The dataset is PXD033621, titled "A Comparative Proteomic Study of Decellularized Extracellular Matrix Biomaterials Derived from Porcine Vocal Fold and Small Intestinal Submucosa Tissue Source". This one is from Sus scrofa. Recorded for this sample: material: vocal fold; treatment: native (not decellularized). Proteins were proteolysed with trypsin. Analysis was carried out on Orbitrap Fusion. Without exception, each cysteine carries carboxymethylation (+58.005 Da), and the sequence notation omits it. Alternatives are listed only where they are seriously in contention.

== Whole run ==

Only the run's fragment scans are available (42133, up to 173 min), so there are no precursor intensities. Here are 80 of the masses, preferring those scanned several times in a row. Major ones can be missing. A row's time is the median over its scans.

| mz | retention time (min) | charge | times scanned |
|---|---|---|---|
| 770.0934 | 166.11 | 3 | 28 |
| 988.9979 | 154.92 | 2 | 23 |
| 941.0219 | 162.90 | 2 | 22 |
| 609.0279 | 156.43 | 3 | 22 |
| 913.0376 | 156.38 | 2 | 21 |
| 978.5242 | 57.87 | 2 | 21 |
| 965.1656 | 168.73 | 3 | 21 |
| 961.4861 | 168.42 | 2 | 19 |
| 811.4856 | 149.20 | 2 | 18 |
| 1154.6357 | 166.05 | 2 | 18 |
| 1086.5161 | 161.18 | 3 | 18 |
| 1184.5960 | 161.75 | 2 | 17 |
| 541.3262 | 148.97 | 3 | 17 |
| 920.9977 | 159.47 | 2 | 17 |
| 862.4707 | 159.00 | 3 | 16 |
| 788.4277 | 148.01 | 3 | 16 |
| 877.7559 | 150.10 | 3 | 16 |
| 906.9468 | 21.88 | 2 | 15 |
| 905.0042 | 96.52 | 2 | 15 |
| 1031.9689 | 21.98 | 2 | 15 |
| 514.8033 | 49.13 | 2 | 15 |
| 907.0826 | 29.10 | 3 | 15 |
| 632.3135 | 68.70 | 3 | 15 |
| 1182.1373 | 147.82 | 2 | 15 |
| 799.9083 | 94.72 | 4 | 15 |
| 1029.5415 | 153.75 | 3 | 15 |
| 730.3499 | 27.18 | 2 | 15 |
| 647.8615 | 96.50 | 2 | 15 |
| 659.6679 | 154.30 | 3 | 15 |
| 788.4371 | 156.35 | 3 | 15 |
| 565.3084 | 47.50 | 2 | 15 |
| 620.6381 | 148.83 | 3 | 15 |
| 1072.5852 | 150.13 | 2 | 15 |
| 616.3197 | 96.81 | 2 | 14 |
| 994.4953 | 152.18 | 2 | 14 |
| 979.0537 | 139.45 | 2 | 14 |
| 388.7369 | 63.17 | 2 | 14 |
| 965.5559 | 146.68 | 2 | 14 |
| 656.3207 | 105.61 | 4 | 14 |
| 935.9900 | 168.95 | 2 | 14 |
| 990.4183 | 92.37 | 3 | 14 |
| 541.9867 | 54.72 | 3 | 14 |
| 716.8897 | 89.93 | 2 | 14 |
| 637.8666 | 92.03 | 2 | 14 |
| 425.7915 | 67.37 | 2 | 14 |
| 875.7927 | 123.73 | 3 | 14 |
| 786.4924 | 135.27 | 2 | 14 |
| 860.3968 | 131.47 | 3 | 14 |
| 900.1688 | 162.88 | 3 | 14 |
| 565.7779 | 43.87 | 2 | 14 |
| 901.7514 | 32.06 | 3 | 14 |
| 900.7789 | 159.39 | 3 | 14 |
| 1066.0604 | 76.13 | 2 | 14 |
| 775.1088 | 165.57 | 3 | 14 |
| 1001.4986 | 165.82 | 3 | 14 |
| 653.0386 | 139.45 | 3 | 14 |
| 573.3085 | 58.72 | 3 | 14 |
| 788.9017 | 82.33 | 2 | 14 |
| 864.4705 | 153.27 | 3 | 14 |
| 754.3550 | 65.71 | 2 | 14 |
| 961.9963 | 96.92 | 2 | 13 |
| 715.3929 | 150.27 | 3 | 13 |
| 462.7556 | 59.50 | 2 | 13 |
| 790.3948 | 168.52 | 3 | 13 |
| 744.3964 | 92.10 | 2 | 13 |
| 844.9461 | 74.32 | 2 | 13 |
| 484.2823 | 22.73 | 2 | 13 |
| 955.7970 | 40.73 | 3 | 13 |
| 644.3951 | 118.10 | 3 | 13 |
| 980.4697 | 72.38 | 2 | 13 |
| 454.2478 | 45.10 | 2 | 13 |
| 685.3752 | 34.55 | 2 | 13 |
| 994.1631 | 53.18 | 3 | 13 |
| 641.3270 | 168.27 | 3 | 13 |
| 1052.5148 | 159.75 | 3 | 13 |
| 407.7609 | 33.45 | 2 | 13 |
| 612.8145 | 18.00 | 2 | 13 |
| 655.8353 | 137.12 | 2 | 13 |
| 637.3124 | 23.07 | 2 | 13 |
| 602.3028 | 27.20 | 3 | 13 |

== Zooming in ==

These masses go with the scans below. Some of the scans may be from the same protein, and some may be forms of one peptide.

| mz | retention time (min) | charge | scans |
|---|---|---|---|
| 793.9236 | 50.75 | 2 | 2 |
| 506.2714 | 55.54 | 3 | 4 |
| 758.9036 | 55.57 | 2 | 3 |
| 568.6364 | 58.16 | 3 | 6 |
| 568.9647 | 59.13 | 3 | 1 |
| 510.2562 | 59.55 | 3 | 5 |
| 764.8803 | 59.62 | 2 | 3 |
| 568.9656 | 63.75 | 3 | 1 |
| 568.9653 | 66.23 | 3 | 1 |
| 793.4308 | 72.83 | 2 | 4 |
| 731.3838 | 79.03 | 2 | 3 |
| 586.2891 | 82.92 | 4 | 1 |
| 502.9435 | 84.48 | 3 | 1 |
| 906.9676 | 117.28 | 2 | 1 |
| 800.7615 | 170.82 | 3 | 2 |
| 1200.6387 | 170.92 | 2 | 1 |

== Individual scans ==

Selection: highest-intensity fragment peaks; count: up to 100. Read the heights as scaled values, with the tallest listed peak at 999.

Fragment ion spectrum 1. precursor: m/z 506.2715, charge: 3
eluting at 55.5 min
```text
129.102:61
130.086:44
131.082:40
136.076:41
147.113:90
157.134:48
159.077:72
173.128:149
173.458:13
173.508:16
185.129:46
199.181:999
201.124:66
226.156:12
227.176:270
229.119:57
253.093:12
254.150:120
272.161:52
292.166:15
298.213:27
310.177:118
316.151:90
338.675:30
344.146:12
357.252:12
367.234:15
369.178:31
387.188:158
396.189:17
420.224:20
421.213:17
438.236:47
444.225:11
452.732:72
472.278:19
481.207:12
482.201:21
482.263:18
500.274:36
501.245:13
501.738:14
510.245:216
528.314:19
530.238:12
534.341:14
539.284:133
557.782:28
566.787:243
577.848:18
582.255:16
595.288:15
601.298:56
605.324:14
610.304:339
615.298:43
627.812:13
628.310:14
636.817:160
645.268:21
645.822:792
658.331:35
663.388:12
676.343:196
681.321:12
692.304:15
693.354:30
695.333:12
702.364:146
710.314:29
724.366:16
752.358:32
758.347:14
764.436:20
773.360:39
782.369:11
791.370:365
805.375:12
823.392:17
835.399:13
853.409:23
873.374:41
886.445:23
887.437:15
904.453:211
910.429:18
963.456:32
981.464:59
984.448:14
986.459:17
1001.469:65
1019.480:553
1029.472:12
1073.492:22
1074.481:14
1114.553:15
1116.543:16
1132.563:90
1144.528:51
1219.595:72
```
Marked peaks:
  147.113 y(1)
  310.177 y(2)
  438.236 y(3)
  539.284 y(4)
  676.343 y(5)
  338.675 y(5)^2
  791.370 y(6)
  396.189 y(6)^2
  904.453 y(7)
  452.732 y(7)^2
  1019.480 y(8)
  510.245 y(8)^2
  1132.563 y(9)
  566.787 y(9)^2
  1219.595 y(10)
  610.304 y(10)^2
  645.822 y(11)^2
  702.364 y(12)^2
  227.176 b(2)
  298.213 b(3)
  129.102 y(1)-H2O
  130.086 y(1)-NH3
  292.166 y(2)-H2O
  420.224 y(3)-H2O
  421.213 y(3)-NH3
  658.331 y(5)-H2O
  773.360 y(6)-H2O
  886.445 y(7)-H2O
  887.437 y(7)-NH3
  1001.469 y(8)-H2O
  501.245 y(8)-H2O^2
  1114.553 y(9)-H2O
  557.782 y(9)-H2O^2
  601.298 y(10)-H2O^2
  636.817 y(11)-H2O^2
  693.354 y(12)-H2O^2
  367.234 b(4)-H2O
  199.181 a(2)
  500.274 p-H2O^3
  131.082 AS-CO internal
  157.134 LA-CO internal
  159.077 AS internal
  173.128 SI-CO internal
  185.129 LA internal
  201.124 SI internal
  229.119 ID internal
  253.093 DH internal
  254.150 LAS-H2O internal
  272.161 LAS internal
  316.151 SID internal
  344.146 DID internal
  387.188 ASID internal
  481.207 DIDH internal
  482.201 DHTQ internal
  530.238 HTQY internal
  136.076 Imm-Y
Proposed sequence: LLASIDIDHTQYK
Reliability: 99%
Could also be: none
Source protein: Myosin-2 (MYH2, Q9TV63)

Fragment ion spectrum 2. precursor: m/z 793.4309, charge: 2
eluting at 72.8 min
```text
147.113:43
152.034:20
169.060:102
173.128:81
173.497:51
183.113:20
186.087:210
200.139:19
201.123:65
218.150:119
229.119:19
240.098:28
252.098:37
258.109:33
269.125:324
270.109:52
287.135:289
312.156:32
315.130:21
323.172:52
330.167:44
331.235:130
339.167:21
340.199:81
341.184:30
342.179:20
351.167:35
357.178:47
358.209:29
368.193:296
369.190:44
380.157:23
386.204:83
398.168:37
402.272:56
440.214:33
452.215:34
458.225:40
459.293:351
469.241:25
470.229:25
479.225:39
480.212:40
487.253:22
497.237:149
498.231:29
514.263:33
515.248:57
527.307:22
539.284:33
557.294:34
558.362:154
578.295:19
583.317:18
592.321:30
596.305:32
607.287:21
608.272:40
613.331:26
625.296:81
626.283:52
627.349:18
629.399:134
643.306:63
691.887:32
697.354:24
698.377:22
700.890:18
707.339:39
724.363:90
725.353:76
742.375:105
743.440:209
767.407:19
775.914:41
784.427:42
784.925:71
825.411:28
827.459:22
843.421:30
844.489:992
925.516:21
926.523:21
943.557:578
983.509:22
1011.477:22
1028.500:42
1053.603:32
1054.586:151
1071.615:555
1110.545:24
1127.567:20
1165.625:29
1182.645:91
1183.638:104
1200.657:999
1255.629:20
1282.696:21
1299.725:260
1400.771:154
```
Marked peaks:
  147.113 y(1)
  218.150 y(2)
  331.235 y(3)
  402.272 y(4)
  459.293 y(5)
  558.362 y(6)
  629.399 y(7)
  743.440 y(8)
  844.489 y(9)
  943.557 y(10)
  1071.615 y(11)
  1200.657 y(12)
  1299.725 y(13)
  1400.771 y(14)
  700.890 y(14)^2
  186.087 b(2)
  287.135 b(3)
  386.204 b(4)
  515.248 b(5)
  643.306 b(6)
  742.375 b(7)
  843.421 b(8)
  1028.500 b(10)
  1127.567 b(11)
  1255.629 b(13)
  200.139 y(2)-H2O
  201.123 y(2)-NH3
  827.459 y(9)-NH3
  926.523 y(10)-NH3
  1053.603 y(11)-H2O
  1054.586 y(11)-NH3
  527.307 y(11)-H2O^2
  1182.645 y(12)-H2O
  1183.638 y(12)-NH3
  592.321 y(12)-NH3^2
  1282.696 y(13)-NH3
  691.887 y(14)-H2O^2
  169.060 b(2)-NH3
  269.125 b(3)-H2O
  270.109 b(3)-NH3
  368.193 b(4)-H2O
  497.237 b(5)-H2O
  625.296 b(6)-H2O
  626.283 b(6)-NH3
  724.363 b(7)-H2O
  725.353 b(7)-NH3
  825.411 b(8)-H2O
  1011.477 b(10)-NH3
  1110.545 b(11)-NH3
  358.209 a(4)
  487.253 a(5)
  784.427 p-H2O^2
  784.925 p-NH3^2
  229.119 VE internal
  240.098 EQ-H2O internal
  258.109 EQ internal
  312.156 TVE-H2O internal
  330.167 TVE internal
  339.167 VEQ-H2O internal
  342.179 NAVG internal
  357.178 VEQ internal
  458.225 QTVE internal
Proposed sequence: GQTVEQVTNAVGALAK
Reliability: 99%
Could also be: none
Source protein: Myosin-2 (MYH2, Q9TV63)

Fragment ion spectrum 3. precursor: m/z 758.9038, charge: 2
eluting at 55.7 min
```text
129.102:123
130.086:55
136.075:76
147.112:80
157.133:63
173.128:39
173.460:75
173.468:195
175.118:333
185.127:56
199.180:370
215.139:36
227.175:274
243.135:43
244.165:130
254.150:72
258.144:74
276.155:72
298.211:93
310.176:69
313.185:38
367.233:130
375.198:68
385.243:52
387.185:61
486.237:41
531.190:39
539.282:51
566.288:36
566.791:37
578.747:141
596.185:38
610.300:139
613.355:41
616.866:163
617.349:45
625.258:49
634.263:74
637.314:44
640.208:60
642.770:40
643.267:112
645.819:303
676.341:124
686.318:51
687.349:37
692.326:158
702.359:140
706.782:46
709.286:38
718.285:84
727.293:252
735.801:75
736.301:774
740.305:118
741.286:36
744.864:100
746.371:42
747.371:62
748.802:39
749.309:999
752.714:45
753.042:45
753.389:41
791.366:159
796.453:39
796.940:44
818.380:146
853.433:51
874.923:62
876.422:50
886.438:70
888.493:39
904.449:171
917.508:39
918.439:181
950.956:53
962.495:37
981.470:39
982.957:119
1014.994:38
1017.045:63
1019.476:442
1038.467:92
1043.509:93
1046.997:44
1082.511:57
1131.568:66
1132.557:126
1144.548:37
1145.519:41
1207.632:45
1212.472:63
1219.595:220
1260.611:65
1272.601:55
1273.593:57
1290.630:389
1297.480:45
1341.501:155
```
The same neutral mass as scan 1, at another charge and at about the same time. Recurring here: scan 1's y(6), y(7), y(8), y(9), y(10), y(10)^2, y(11)^2 and y(12)^2.
Marked peaks:
  147.112 y(1)
  310.176 y(2)
  539.282 y(4)
  676.341 y(5)
  791.366 y(6)
  904.449 y(7)
  1019.476 y(8)
  1132.557 y(9)
  1219.595 y(10)
  610.300 y(10)^2
  1290.630 y(11)
  645.819 y(11)^2
  702.359 y(12)^2
  227.175 b(2)
  298.211 b(3)
  385.243 b(4)
  613.355 b(6)
  1207.632 b(11)
  129.102 y(1)-H2O
  130.086 y(1)-NH3
  387.185 y(6)-H2O^2
  886.438 y(7)-H2O
  1273.593 y(11)-NH3
  367.233 b(4)-H2O
  199.180 a(2)
  136.075 Imm-Y
Proposed sequence: LLASIDIDHTQYK
Reliability: 99%
Could also be: none
Source protein: Myosin-2 (MYH2, Q9TV63)

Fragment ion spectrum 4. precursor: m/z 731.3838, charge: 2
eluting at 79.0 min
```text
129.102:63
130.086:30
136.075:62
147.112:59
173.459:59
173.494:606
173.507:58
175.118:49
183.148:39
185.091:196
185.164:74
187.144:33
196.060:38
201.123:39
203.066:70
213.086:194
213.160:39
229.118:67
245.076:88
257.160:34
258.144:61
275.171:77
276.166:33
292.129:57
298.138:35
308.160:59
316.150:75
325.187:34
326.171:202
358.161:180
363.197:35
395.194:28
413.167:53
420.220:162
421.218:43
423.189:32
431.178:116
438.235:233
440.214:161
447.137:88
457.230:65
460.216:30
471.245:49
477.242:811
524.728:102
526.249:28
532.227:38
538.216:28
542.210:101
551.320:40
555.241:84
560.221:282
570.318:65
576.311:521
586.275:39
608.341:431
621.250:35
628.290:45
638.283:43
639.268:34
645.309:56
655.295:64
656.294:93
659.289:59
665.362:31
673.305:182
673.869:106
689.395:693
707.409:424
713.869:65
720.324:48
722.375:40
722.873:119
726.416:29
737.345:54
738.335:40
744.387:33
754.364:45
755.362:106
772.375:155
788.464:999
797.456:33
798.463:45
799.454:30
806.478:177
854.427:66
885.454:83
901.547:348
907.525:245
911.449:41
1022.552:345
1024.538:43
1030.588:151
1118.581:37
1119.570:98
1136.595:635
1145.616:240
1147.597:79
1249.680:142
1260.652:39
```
Marked peaks:
  147.112 y(1)
  275.171 y(2)
  438.235 y(3)
  551.320 y(4)
  608.341 y(5)
  707.409 y(6)
  806.478 y(7)
  907.525 y(8)
  1022.552 y(9)
  1136.595 y(10)
  1249.680 y(11)
  673.869 y(12)^2
  213.086 b(2)
  326.171 b(3)
  440.214 b(4)
  555.241 b(5)
  656.294 b(6)
  755.362 b(7)
  854.427 b(8)
  911.449 b(9)
  1024.538 b(10)
  129.102 y(1)-H2O
  130.086 y(1)-NH3
  257.160 y(2)-H2O
  258.144 y(2)-NH3
  1118.581 y(10)-H2O
  1119.570 y(10)-NH3
  665.362 y(12)-NH3^2
  308.160 b(3)-H2O
  423.189 b(4)-NH3
  538.216 b(5)-NH3
  638.283 b(6)-H2O
  639.268 b(6)-NH3
  737.345 b(7)-H2O
  738.335 b(7)-NH3
  185.091 a(2)
  628.290 a(6)
  722.375 p-H2O^2
  722.873 p-NH3^2
  298.138 DTV-H2O internal
  316.150 DTV internal
  325.187 PLN internal
  136.075 Imm-Y
Proposed sequence: DPLNDTVVGLYQK
Reliability: 99%
Could also be: none
Source protein: Myosin-2 (MYH2, Q9TV63)

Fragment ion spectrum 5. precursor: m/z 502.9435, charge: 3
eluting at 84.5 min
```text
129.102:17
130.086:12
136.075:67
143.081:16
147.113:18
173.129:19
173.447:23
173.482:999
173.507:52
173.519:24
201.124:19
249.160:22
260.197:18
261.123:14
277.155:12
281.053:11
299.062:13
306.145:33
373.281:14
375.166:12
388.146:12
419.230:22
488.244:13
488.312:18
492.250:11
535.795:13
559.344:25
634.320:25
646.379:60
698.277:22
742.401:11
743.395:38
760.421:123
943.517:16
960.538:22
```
Marked peaks:
  147.113 y(1)
  260.197 y(2)
  373.281 y(3)
  488.312 y(4)
  559.344 y(5)
  646.379 y(6)
  760.421 y(7)
  960.538 y(9)
  143.081 b(2)
  306.145 b(3)
  419.230 b(4)
  634.320 b(6)
  129.102 y(1)-H2O
  130.086 y(1)-NH3
  743.395 y(7)-NH3
  943.517 y(9)-NH3
  535.795 y(10)-H2O^2
  388.146 NSAD internal
  492.250 YLQS internal
  136.075 Imm-Y
Proposed sequence: AAYLQSLNSADLLK
Reliability: 99%
Could also be: none
Source protein: Myosin-2 (MYH2, Q9TV63)

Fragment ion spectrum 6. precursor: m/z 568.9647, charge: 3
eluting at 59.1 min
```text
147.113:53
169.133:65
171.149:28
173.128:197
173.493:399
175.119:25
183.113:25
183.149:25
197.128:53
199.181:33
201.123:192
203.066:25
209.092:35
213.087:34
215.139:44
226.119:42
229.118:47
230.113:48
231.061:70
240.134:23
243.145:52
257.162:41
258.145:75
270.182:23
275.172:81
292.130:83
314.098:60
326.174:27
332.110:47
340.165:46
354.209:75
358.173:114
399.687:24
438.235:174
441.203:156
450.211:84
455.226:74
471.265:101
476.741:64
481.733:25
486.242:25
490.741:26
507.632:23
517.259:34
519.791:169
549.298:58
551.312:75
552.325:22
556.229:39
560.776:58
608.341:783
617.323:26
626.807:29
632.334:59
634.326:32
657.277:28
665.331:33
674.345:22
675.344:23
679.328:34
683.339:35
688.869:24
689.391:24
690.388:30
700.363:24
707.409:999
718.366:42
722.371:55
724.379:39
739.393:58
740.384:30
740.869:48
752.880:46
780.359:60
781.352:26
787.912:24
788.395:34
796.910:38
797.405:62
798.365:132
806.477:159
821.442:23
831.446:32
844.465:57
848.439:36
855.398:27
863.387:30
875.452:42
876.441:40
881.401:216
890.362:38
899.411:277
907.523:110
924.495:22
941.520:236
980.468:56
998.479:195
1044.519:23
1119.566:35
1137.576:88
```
Relative to scan 4, this peptide measures about 243.12 Da heavier. The peaks in common include that scan's y(1), y(2), y(3), y(5), y(6), y(7) and y(8). Shifted by that mass: that scan's b(4) to 683.339 (b(6) here), b(5) to 798.365 (b(7) here), b(6) to 899.411 (b(8) here), b(7) to 998.479 (b(9) here).
Marked peaks:
  147.113 y(1)
  275.172 y(2)
  438.235 y(3)
  608.341 y(5)
  707.409 y(6)
  354.209 y(6)^2
  806.477 y(7)
  907.523 y(8)
  1137.576 y(10)
  243.145 b(2)
  358.173 b(3)
  455.226 b(4)
  683.339 b(6)
  798.365 b(7)
  399.687 b(7)^2
  899.411 b(8)
  450.211 b(8)^2
  998.479 b(9)
  634.326 b(12)^2
  257.162 y(2)-H2O
  258.145 y(2)-NH3
  690.388 y(6)-NH3
  1119.566 y(10)-H2O
  560.776 y(10)-NH3^2
  617.323 y(11)-NH3^2
  226.119 b(2)-NH3
  340.165 b(3)-H2O
  665.331 b(6)-H2O
  780.359 b(7)-H2O
  881.401 b(8)-H2O
  441.203 b(8)-H2O^2
  980.468 b(9)-H2O
  490.741 b(9)-H2O^2
  173.128 TV-CO internal
  183.113 TV-H2O internal
  201.123 TV internal
  203.066 N(deam)D-CO internal
  213.087 DP internal
  229.118 LN(deam) internal
  231.061 N(deam)D internal
  270.182 VGL internal
  292.130 YQ internal
  314.098 N(deam)DT-H2O internal
  326.174 DPL internal
  332.110 N(deam)DT internal
Proposed sequence: NKDPLN(deam)DTVVGLYQK
Reliability: 99%
Could also be: none
Source protein: Myosin-2 (MYH2, Q9TV63)

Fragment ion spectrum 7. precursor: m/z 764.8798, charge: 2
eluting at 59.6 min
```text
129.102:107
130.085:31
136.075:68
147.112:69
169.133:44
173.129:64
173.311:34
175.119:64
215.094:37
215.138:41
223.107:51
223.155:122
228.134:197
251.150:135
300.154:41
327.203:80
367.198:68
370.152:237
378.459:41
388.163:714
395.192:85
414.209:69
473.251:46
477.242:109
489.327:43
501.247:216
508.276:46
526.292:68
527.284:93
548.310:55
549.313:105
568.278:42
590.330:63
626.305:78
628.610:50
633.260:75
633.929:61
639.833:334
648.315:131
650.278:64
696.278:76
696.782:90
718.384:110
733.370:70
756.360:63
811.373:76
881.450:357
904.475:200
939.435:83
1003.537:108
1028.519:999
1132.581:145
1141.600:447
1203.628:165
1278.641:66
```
Marked peaks:
  175.119 y(1)
  477.242 y(4)
  590.330 y(5)
  718.384 y(6)
  881.450 y(7)
  1028.519 y(8)
  1141.600 y(9)
  639.833 y(10)^2
  388.163 b(3)
  501.247 b(4)
  648.315 b(5)
  811.373 b(6)
  939.435 b(7)
  370.152 b(3)-H2O
  568.278 b(9)-H2O^2
  223.107 a(2)
  473.251 a(4)
  756.360 p-NH3^2
  215.138 IT internal
  223.155 HI-CO internal
  251.150 HI internal
  136.075 Imm-Y
Proposed sequence: SYHIFYQITSNR
Reliability: 99%
Could also be: none
Source protein: Myosin-2 (MYH2, Q9TV63)

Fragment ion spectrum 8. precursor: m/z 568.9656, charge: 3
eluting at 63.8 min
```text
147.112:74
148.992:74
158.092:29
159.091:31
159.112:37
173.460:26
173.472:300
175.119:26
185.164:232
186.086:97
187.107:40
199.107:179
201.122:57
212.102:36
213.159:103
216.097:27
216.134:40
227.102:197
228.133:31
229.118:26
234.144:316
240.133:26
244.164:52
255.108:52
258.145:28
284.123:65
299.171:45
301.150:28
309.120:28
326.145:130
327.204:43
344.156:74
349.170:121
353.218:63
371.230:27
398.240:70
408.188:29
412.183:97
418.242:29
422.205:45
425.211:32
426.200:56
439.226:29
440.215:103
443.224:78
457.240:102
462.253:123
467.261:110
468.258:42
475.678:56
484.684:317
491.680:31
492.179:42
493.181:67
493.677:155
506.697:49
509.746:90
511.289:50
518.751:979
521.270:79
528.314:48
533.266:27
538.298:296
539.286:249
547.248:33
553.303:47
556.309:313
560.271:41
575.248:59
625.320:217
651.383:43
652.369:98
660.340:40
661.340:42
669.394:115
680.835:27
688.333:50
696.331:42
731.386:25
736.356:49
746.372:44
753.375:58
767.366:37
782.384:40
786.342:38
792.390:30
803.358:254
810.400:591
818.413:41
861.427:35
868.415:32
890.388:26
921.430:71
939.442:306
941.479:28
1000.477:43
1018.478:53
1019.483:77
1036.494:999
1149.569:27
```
Marked peaks:
  147.112 y(1)
  234.144 y(2)
  349.170 y(3)
  462.253 y(4)
  625.320 y(5)
  753.375 y(6)
  810.400 y(7)
  939.442 y(8)
  1036.494 y(9)
  518.751 y(9)^2
  1149.569 y(10)
  213.159 b(2)
  327.204 b(3)
  398.240 b(4)
  556.309 b(6)
  669.394 b(7)
  216.134 y(2)-H2O
  736.356 y(6)-NH3
  792.390 y(7)-H2O
  921.430 y(8)-H2O
  1018.478 y(9)-H2O
  1019.483 y(9)-NH3
  509.746 y(9)-H2O^2
  680.835 y(13)-H2O^2
  467.261 b(5)-H2O
  538.298 b(6)-H2O
  539.286 b(6)-NH3
  651.383 b(7)-H2O
  652.369 b(7)-NH3
  185.164 a(2)
  528.314 a(6)
  158.092 NA-CO internal
  186.086 NA internal
  199.107 PE-CO internal
  201.122 ID-CO internal
  227.102 PE internal
  228.133 LN internal
  229.118 ID internal
  284.123 PEG internal
  299.171 LNA internal
  344.156 NASA internal
  412.183 PEGQ internal
  575.248 PEGQY internal
  688.333 PEGQYI internal
Proposed sequence: VLNASAIPEGQYIDSK
Reliability: 99%
Could also be: none
Source protein: Myosin-2 (MYH2, Q9TV63)

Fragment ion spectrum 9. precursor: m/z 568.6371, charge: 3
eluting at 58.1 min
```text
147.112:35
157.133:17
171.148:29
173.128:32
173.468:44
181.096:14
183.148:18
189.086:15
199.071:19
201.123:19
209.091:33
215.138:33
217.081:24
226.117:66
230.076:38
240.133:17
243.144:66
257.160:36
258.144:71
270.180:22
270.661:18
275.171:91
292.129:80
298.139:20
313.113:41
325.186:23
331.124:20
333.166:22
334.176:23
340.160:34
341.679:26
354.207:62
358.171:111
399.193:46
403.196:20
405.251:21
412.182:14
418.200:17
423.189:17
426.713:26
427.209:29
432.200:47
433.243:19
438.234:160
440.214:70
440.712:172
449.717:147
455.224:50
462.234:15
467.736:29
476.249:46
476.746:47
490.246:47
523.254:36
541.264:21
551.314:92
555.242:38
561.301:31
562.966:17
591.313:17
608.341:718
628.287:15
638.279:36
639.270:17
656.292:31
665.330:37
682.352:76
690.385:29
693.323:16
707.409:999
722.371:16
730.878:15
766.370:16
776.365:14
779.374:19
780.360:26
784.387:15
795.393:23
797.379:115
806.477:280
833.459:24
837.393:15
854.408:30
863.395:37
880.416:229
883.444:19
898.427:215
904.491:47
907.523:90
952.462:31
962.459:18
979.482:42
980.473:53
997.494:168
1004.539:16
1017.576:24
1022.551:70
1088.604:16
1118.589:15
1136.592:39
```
Against scan 6, this peptide measures about 0.98 Da lighter. Recurring here: that scan's y(1), y(2), y(3), y(5), y(6), y(6)^2, y(7) and y(8). Moved by the same mass, divided by the ion's charge: that scan's b(6) to 682.352, b(7) to 797.379, b(7)^2 to 399.193, b(8) to 898.427, b(8)^2 to 449.717.
Marked peaks:
  147.112 y(1)
  275.171 y(2)
  438.234 y(3)
  551.314 y(4)
  608.341 y(5)
  707.409 y(6)
  354.207 y(6)^2
  806.477 y(7)
  907.523 y(8)
  1022.551 y(9)
  1136.592 y(10)
  243.144 b(2)
  358.171 b(3)
  455.224 b(4)
  682.352 b(6)
  341.679 b(6)^2
  797.379 b(7)
  399.193 b(7)^2
  898.427 b(8)
  449.717 b(8)^2
  997.494 b(9)
  257.160 y(2)-H2O
  258.144 y(2)-NH3
  591.313 y(5)-NH3
  690.385 y(6)-NH3
  1004.539 y(9)-H2O
  1118.589 y(10)-H2O
  722.371 y(13)-H2O^2
  226.117 b(2)-NH3
  340.160 b(3)-H2O
  665.330 b(6)-NH3
  333.166 b(6)-NH3^2
  779.374 b(7)-H2O
  880.416 b(8)-H2O
  440.712 b(8)-H2O^2
  979.482 b(9)-H2O
  980.473 b(9)-NH3
  490.246 b(9)-H2O^2
  562.966 p-NH3^3
  173.128 TV-CO internal
  189.086 DT-CO internal
  199.071 DT-H2O internal
  201.123 TV internal
  217.081 DT internal
  230.076 ND internal
  270.180 VGL internal
  292.129 YQ internal
  313.113 NDT-H2O internal
  325.186 PLN internal
  331.124 NDT internal
  334.176 GLY internal
  433.243 VGLY internal
  440.214 DPLN internal
  462.234 GLYQ internal
  541.264 PLNDT internal
Proposed sequence: NKDPLNDTVVGLYQK
Reliability: 99%
Could also be: none
Source protein: Myosin-2 (MYH2, Q9TV63)

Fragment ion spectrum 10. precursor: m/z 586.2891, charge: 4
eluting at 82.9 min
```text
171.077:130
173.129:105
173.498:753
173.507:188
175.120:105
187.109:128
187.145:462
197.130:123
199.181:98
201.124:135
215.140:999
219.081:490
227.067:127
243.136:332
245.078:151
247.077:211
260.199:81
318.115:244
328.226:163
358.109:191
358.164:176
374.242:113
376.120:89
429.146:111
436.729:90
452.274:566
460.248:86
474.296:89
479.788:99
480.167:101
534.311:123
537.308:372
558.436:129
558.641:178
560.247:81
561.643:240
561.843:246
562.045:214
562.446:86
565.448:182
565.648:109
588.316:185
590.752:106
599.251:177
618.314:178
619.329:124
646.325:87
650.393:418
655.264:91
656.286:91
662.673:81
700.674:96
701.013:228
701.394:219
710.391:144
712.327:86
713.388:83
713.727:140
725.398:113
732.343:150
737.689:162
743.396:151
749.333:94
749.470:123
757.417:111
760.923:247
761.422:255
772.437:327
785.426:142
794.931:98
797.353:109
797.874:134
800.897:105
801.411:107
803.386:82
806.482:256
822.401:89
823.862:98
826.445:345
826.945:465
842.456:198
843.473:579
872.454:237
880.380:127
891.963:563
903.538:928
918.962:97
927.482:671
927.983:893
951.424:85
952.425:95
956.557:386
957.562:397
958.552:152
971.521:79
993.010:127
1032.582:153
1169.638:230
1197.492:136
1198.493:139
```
Marked peaks:
  260.199 y(2)
  374.242 y(3)
  537.308 y(4)
  650.393 y(5)
  749.470 y(6)
  806.482 y(7)
  903.538 y(8)
  452.274 y(8)^2
  1032.582 y(9)
  1169.638 y(10)
  710.391 y(12)^2
  760.923 y(13)^2
  826.445 y(14)^2
  891.963 y(15)^2
  927.482 y(16)^2
  993.010 y(17)^2
  700.674 y(18)^3
  243.136 b(2)
  358.164 b(3)
  560.247 b(5)
  797.353 b(14)^2
  701.394 y(12)-H2O^2
  918.962 y(16)-NH3^2
  215.140 a(2)
  318.115 DMA internal
  358.109 EDM-H2O internal
  376.120 EDM internal
  701.013 y(18)^3 isotope
  761.422 y(13)^2 isotope
  826.945 y(14)^2 isotope
  927.983 y(16)^2 isotope
Proposed sequence: IEDMAMMTHLHEPGVLYNLK
Reliability: 99%
Could also be: none
Source protein: Myosin-2 (MYH2, Q9TV63)

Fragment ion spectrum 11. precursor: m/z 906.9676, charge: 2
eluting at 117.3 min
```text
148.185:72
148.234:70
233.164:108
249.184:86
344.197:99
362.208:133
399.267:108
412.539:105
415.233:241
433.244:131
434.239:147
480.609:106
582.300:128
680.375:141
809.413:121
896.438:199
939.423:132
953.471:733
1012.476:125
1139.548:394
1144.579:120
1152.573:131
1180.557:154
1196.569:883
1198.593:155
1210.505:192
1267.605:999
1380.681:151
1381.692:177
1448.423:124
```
Marked peaks:
  434.239 y(4)
  680.375 y(6)
  809.413 y(7)
  896.438 y(8)
  953.471 y(9)
  1139.548 y(10)
  1196.569 y(11)
  1267.605 y(12)
  1380.681 y(13)
  362.208 b(3)
  433.244 b(4)
  344.197 b(3)-H2O
  415.233 b(4)-H2O
  233.164 a(2)
  1381.692 y(13) isotope
Proposed sequence: LFTAIAGWGSEVFTTGR
Reliability: 99%
Could also be: none
Source protein: Aquaporin-3 (AQP3, A9Y006)

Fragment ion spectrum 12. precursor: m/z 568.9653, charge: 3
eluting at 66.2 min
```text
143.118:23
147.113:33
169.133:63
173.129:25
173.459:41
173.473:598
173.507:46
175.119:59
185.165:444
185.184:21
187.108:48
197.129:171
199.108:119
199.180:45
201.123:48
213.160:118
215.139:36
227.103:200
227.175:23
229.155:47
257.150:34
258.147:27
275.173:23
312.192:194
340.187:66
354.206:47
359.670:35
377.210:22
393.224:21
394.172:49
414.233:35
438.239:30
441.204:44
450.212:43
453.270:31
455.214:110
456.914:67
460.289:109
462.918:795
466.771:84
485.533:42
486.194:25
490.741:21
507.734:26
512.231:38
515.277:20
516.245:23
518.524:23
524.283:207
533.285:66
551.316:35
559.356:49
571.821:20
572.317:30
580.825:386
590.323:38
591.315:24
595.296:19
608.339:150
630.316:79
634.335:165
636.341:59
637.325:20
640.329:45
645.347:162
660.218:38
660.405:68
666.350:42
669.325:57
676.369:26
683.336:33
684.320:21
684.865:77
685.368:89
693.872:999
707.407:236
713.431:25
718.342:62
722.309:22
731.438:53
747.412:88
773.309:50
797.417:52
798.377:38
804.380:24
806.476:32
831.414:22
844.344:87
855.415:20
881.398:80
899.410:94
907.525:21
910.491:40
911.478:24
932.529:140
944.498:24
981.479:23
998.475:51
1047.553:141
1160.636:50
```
Same precursor as scan 6, but 7 min later. A modification may sit on another residue here, which would move the fragments between the two sites. Shared peaks include that scan's y(1), y(2), y(3), y(5), y(6), y(6)^2, y(7) and y(8).
Marked peaks:
  147.113 y(1)
  275.173 y(2)
  438.239 y(3)
  551.316 y(4)
  608.339 y(5)
  707.407 y(6)
  354.206 y(6)^2
  806.476 y(7)
  907.525 y(8)
  683.336 b(6)
  798.377 b(7)
  899.410 b(8)
  450.212 b(8)^2
  998.475 b(9)
  634.335 b(12)^2
  258.147 y(2)-NH3
  591.315 y(5)-NH3
  227.103 b(2)-NH3
  881.398 b(8)-H2O
  441.204 b(8)-H2O^2
  490.741 b(9)-H2O^2
Proposed sequence: N(deam)KDPLNDTVVGLYQK
Reliability: 90%
Could also be: NKDPLN(deam)DTVVGLYQK, 10%
Source protein: Myosin-2 (MYH2, Q9TV63)

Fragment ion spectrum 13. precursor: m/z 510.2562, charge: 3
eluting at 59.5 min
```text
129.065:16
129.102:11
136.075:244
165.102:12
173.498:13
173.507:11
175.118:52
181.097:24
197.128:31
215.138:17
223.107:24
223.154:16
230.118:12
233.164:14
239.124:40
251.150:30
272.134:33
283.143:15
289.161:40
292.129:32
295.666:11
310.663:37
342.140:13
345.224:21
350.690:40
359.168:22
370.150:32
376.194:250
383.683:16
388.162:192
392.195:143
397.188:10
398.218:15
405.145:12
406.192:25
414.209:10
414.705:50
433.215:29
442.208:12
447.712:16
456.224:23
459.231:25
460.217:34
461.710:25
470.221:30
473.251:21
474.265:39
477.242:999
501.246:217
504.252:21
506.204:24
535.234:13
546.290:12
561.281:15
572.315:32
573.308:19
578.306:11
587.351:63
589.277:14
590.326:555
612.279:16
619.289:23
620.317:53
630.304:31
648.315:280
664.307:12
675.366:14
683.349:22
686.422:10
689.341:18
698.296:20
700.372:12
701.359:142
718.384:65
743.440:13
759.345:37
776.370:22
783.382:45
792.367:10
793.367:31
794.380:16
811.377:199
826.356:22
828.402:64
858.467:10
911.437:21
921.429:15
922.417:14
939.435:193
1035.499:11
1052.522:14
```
The same neutral mass as scan 7, at another charge and at about the same time. Recurring here: that scan's b(4), b(5), b(6), b(7), y(1), y(4), y(5) and y(6).
Marked peaks:
  175.118 y(1)
  289.161 y(2)
  376.194 y(3)
  477.242 y(4)
  239.124 y(4)^2
  590.326 y(5)
  295.666 y(5)^2
  718.384 y(6)
  388.162 b(3)
  501.246 b(4)
  648.315 b(5)
  811.377 b(6)
  406.192 b(6)^2
  939.435 b(7)
  470.221 b(7)^2
  1052.522 b(8)
  272.134 y(2)-NH3
  359.168 y(3)-NH3
  459.231 y(4)-H2O
  460.217 y(4)-NH3
  230.118 y(4)-H2O^2
  572.315 y(5)-H2O
  700.372 y(6)-H2O
  701.359 y(6)-NH3
  350.690 y(6)-H2O^2
  370.150 b(3)-H2O
  630.304 b(5)-H2O
  793.367 b(6)-H2O
  397.188 b(6)-H2O^2
  921.429 b(7)-H2O
  922.417 b(7)-NH3
  461.710 b(7)-NH3^2
  1035.499 b(8)-NH3
  223.107 a(2)
  473.251 a(4)
  620.317 a(5)
  783.382 a(6)
  911.437 a(7)
  504.252 p-H2O^3
  197.128 IT-H2O internal
  215.138 IT internal
  223.154 HI-CO internal
  251.150 HI internal
  292.129 YQ internal
  398.218 HIF internal
  561.281 YHIF internal
  136.075 Imm-Y
Proposed sequence: SYHIFYQITSNR
Reliability: 99%
Could also be: none
Source protein: Myosin-2 (MYH2, Q9TV63)

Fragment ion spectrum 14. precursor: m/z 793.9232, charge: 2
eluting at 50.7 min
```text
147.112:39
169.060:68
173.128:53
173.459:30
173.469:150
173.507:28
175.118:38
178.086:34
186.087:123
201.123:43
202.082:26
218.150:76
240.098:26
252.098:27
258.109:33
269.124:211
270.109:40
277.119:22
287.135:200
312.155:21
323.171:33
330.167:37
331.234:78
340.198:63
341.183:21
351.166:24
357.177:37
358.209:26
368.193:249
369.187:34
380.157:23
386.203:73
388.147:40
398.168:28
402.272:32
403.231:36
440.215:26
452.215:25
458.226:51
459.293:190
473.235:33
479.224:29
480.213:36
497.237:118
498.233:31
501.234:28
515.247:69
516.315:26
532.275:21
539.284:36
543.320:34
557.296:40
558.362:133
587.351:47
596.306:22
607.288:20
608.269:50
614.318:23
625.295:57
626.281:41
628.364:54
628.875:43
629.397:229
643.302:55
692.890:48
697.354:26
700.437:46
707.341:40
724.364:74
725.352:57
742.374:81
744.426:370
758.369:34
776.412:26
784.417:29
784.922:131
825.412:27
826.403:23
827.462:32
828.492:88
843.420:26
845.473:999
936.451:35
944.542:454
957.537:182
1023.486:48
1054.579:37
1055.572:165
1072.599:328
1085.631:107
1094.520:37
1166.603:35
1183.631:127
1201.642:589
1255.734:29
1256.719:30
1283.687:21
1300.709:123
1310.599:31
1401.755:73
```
Compared with scan 2, the neutral mass is about 0.98 Da heavier. Recurring here: scan 2's b(8), y(1), y(2), y(3), y(4), y(5), y(6) and y(7). Shifted by that mass: scan 2's y(8) to 744.426, y(9) to 845.473, y(10) to 944.542, y(11) to 1072.599, y(12) to 1201.642.
Marked peaks:
  147.112 y(1)
  218.150 y(2)
  331.234 y(3)
  402.272 y(4)
  459.293 y(5)
  558.362 y(6)
  629.397 y(7)
  744.426 y(8)
  845.473 y(9)
  944.542 y(10)
  1072.599 y(11)
  1201.642 y(12)
  1300.709 y(13)
  1401.755 y(14)
  186.087 b(2)
  287.135 b(3)
  386.203 b(4)
  515.247 b(5)
  643.302 b(6)
  742.374 b(7)
  843.420 b(8)
  201.123 y(2)-NH3
  827.462 y(9)-H2O
  1054.579 y(11)-H2O
  1055.572 y(11)-NH3
  1183.631 y(12)-H2O
  1283.687 y(13)-NH3
  169.060 b(2)-NH3
  269.124 b(3)-H2O
  270.109 b(3)-NH3
  368.193 b(4)-H2O
  497.237 b(5)-H2O
  625.295 b(6)-H2O
  626.281 b(6)-NH3
  724.364 b(7)-H2O
  725.352 b(7)-NH3
  825.412 b(8)-H2O
  358.209 a(4)
  784.922 p-H2O^2
  240.098 EQ-H2O internal
  258.109 EQ internal
  312.155 TVE-H2O internal
  330.167 TVE internal
  357.177 VEQ internal
  458.226 QTVE internal
Proposed sequence: GQTVEQVTN(deam)AVGALAK
Reliability: 99%
Could also be: none
Source protein: Myosin-2 (MYH2, Q9TV63)

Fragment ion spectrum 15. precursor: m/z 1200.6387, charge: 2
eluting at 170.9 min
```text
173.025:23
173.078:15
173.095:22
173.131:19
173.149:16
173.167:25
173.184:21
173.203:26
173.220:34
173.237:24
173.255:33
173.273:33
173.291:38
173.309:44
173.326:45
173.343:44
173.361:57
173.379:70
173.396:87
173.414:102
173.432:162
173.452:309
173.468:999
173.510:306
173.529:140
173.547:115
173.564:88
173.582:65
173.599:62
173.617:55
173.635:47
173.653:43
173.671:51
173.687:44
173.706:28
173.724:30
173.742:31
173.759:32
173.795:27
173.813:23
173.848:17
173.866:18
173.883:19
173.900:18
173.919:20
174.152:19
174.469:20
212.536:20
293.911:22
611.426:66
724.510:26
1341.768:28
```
Marked peaks:
  611.426 y(5)
  724.510 y(6)
  1341.768 y(13)
Proposed sequence: CDITVLQEVVDSTGSAIPLLLR
Reliability: 60%
Could also be: none
Source protein: Deoxyribonuclease-1-like 1 (DNASE1L1, Q2QDF0), if the peptide is right

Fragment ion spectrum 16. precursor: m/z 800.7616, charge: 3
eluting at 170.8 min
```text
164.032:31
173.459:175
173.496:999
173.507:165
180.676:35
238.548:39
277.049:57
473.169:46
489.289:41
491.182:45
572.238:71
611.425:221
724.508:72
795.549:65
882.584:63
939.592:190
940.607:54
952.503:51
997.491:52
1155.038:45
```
Marked peaks:
  611.425 y(5)
  724.508 y(6)
  795.549 y(7)
  882.584 y(8)
  939.592 y(9)
  277.049 b(2)
  491.182 b(4)
  473.169 b(4)-H2O
  572.238 b(5)-H2O
Proposed sequence: CDITVLQEVVDSTGSAIPLLLR
Reliability: 90%
Could also be: none
Source protein: Deoxyribonuclease-1-like 1 (DNASE1L1, Q2QDF0)

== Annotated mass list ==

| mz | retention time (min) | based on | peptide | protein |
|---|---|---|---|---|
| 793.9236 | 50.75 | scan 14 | GQTVEQVTN(deam)AVGALAK | MYH2 |
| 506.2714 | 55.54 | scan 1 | LLASIDIDHTQYK | MYH2 |
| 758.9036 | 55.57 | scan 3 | LLASIDIDHTQYK | MYH2 |
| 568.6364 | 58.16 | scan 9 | NKDPLNDTVVGLYQK | MYH2 |
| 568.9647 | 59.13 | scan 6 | NKDPLN(deam)DTVVGLYQK | MYH2 |
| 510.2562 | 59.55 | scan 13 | SYHIFYQITSNR | MYH2 |
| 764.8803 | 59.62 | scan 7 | SYHIFYQITSNR | MYH2 |
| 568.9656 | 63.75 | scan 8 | VLNASAIPEGQYIDSK | MYH2 |
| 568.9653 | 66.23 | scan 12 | N(deam)KDPLNDTVVGLYQK (site uncertain) | MYH2 |
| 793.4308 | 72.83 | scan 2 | GQTVEQVTNAVGALAK | MYH2 |
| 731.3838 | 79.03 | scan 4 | DPLNDTVVGLYQK | MYH2 |
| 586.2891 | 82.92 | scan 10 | IEDMAMMTHLHEPGVLYNLK | MYH2 |
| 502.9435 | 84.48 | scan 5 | AAYLQSLNSADLLK | MYH2 |
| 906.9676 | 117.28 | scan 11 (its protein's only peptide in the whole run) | LFTAIAGWGSEVFTTGR | AQP3 (rests on one peptide) |
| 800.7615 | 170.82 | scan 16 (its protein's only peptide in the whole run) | CDITVLQEVVDSTGSAIPLLLR | DNASE1L1 (rests on one peptide) |
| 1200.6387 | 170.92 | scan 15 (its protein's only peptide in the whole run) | CDITVLQEVVDSTGSAIPLLLR (uncertain) | DNASE1L1, if the peptide is right (rests on one peptide) |

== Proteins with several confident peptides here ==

- Scans 1, 2, 3, 4, 5, 6, 7, 8, 9, 10, 12, 13 and 14: 8 peptides of Myosin-2 (MYH2, Q9TV63). These scans cover residues 88-107, 285-296, 387-400, 417-432, 600-614, 728-743 and 749-761 of its 1939 residues.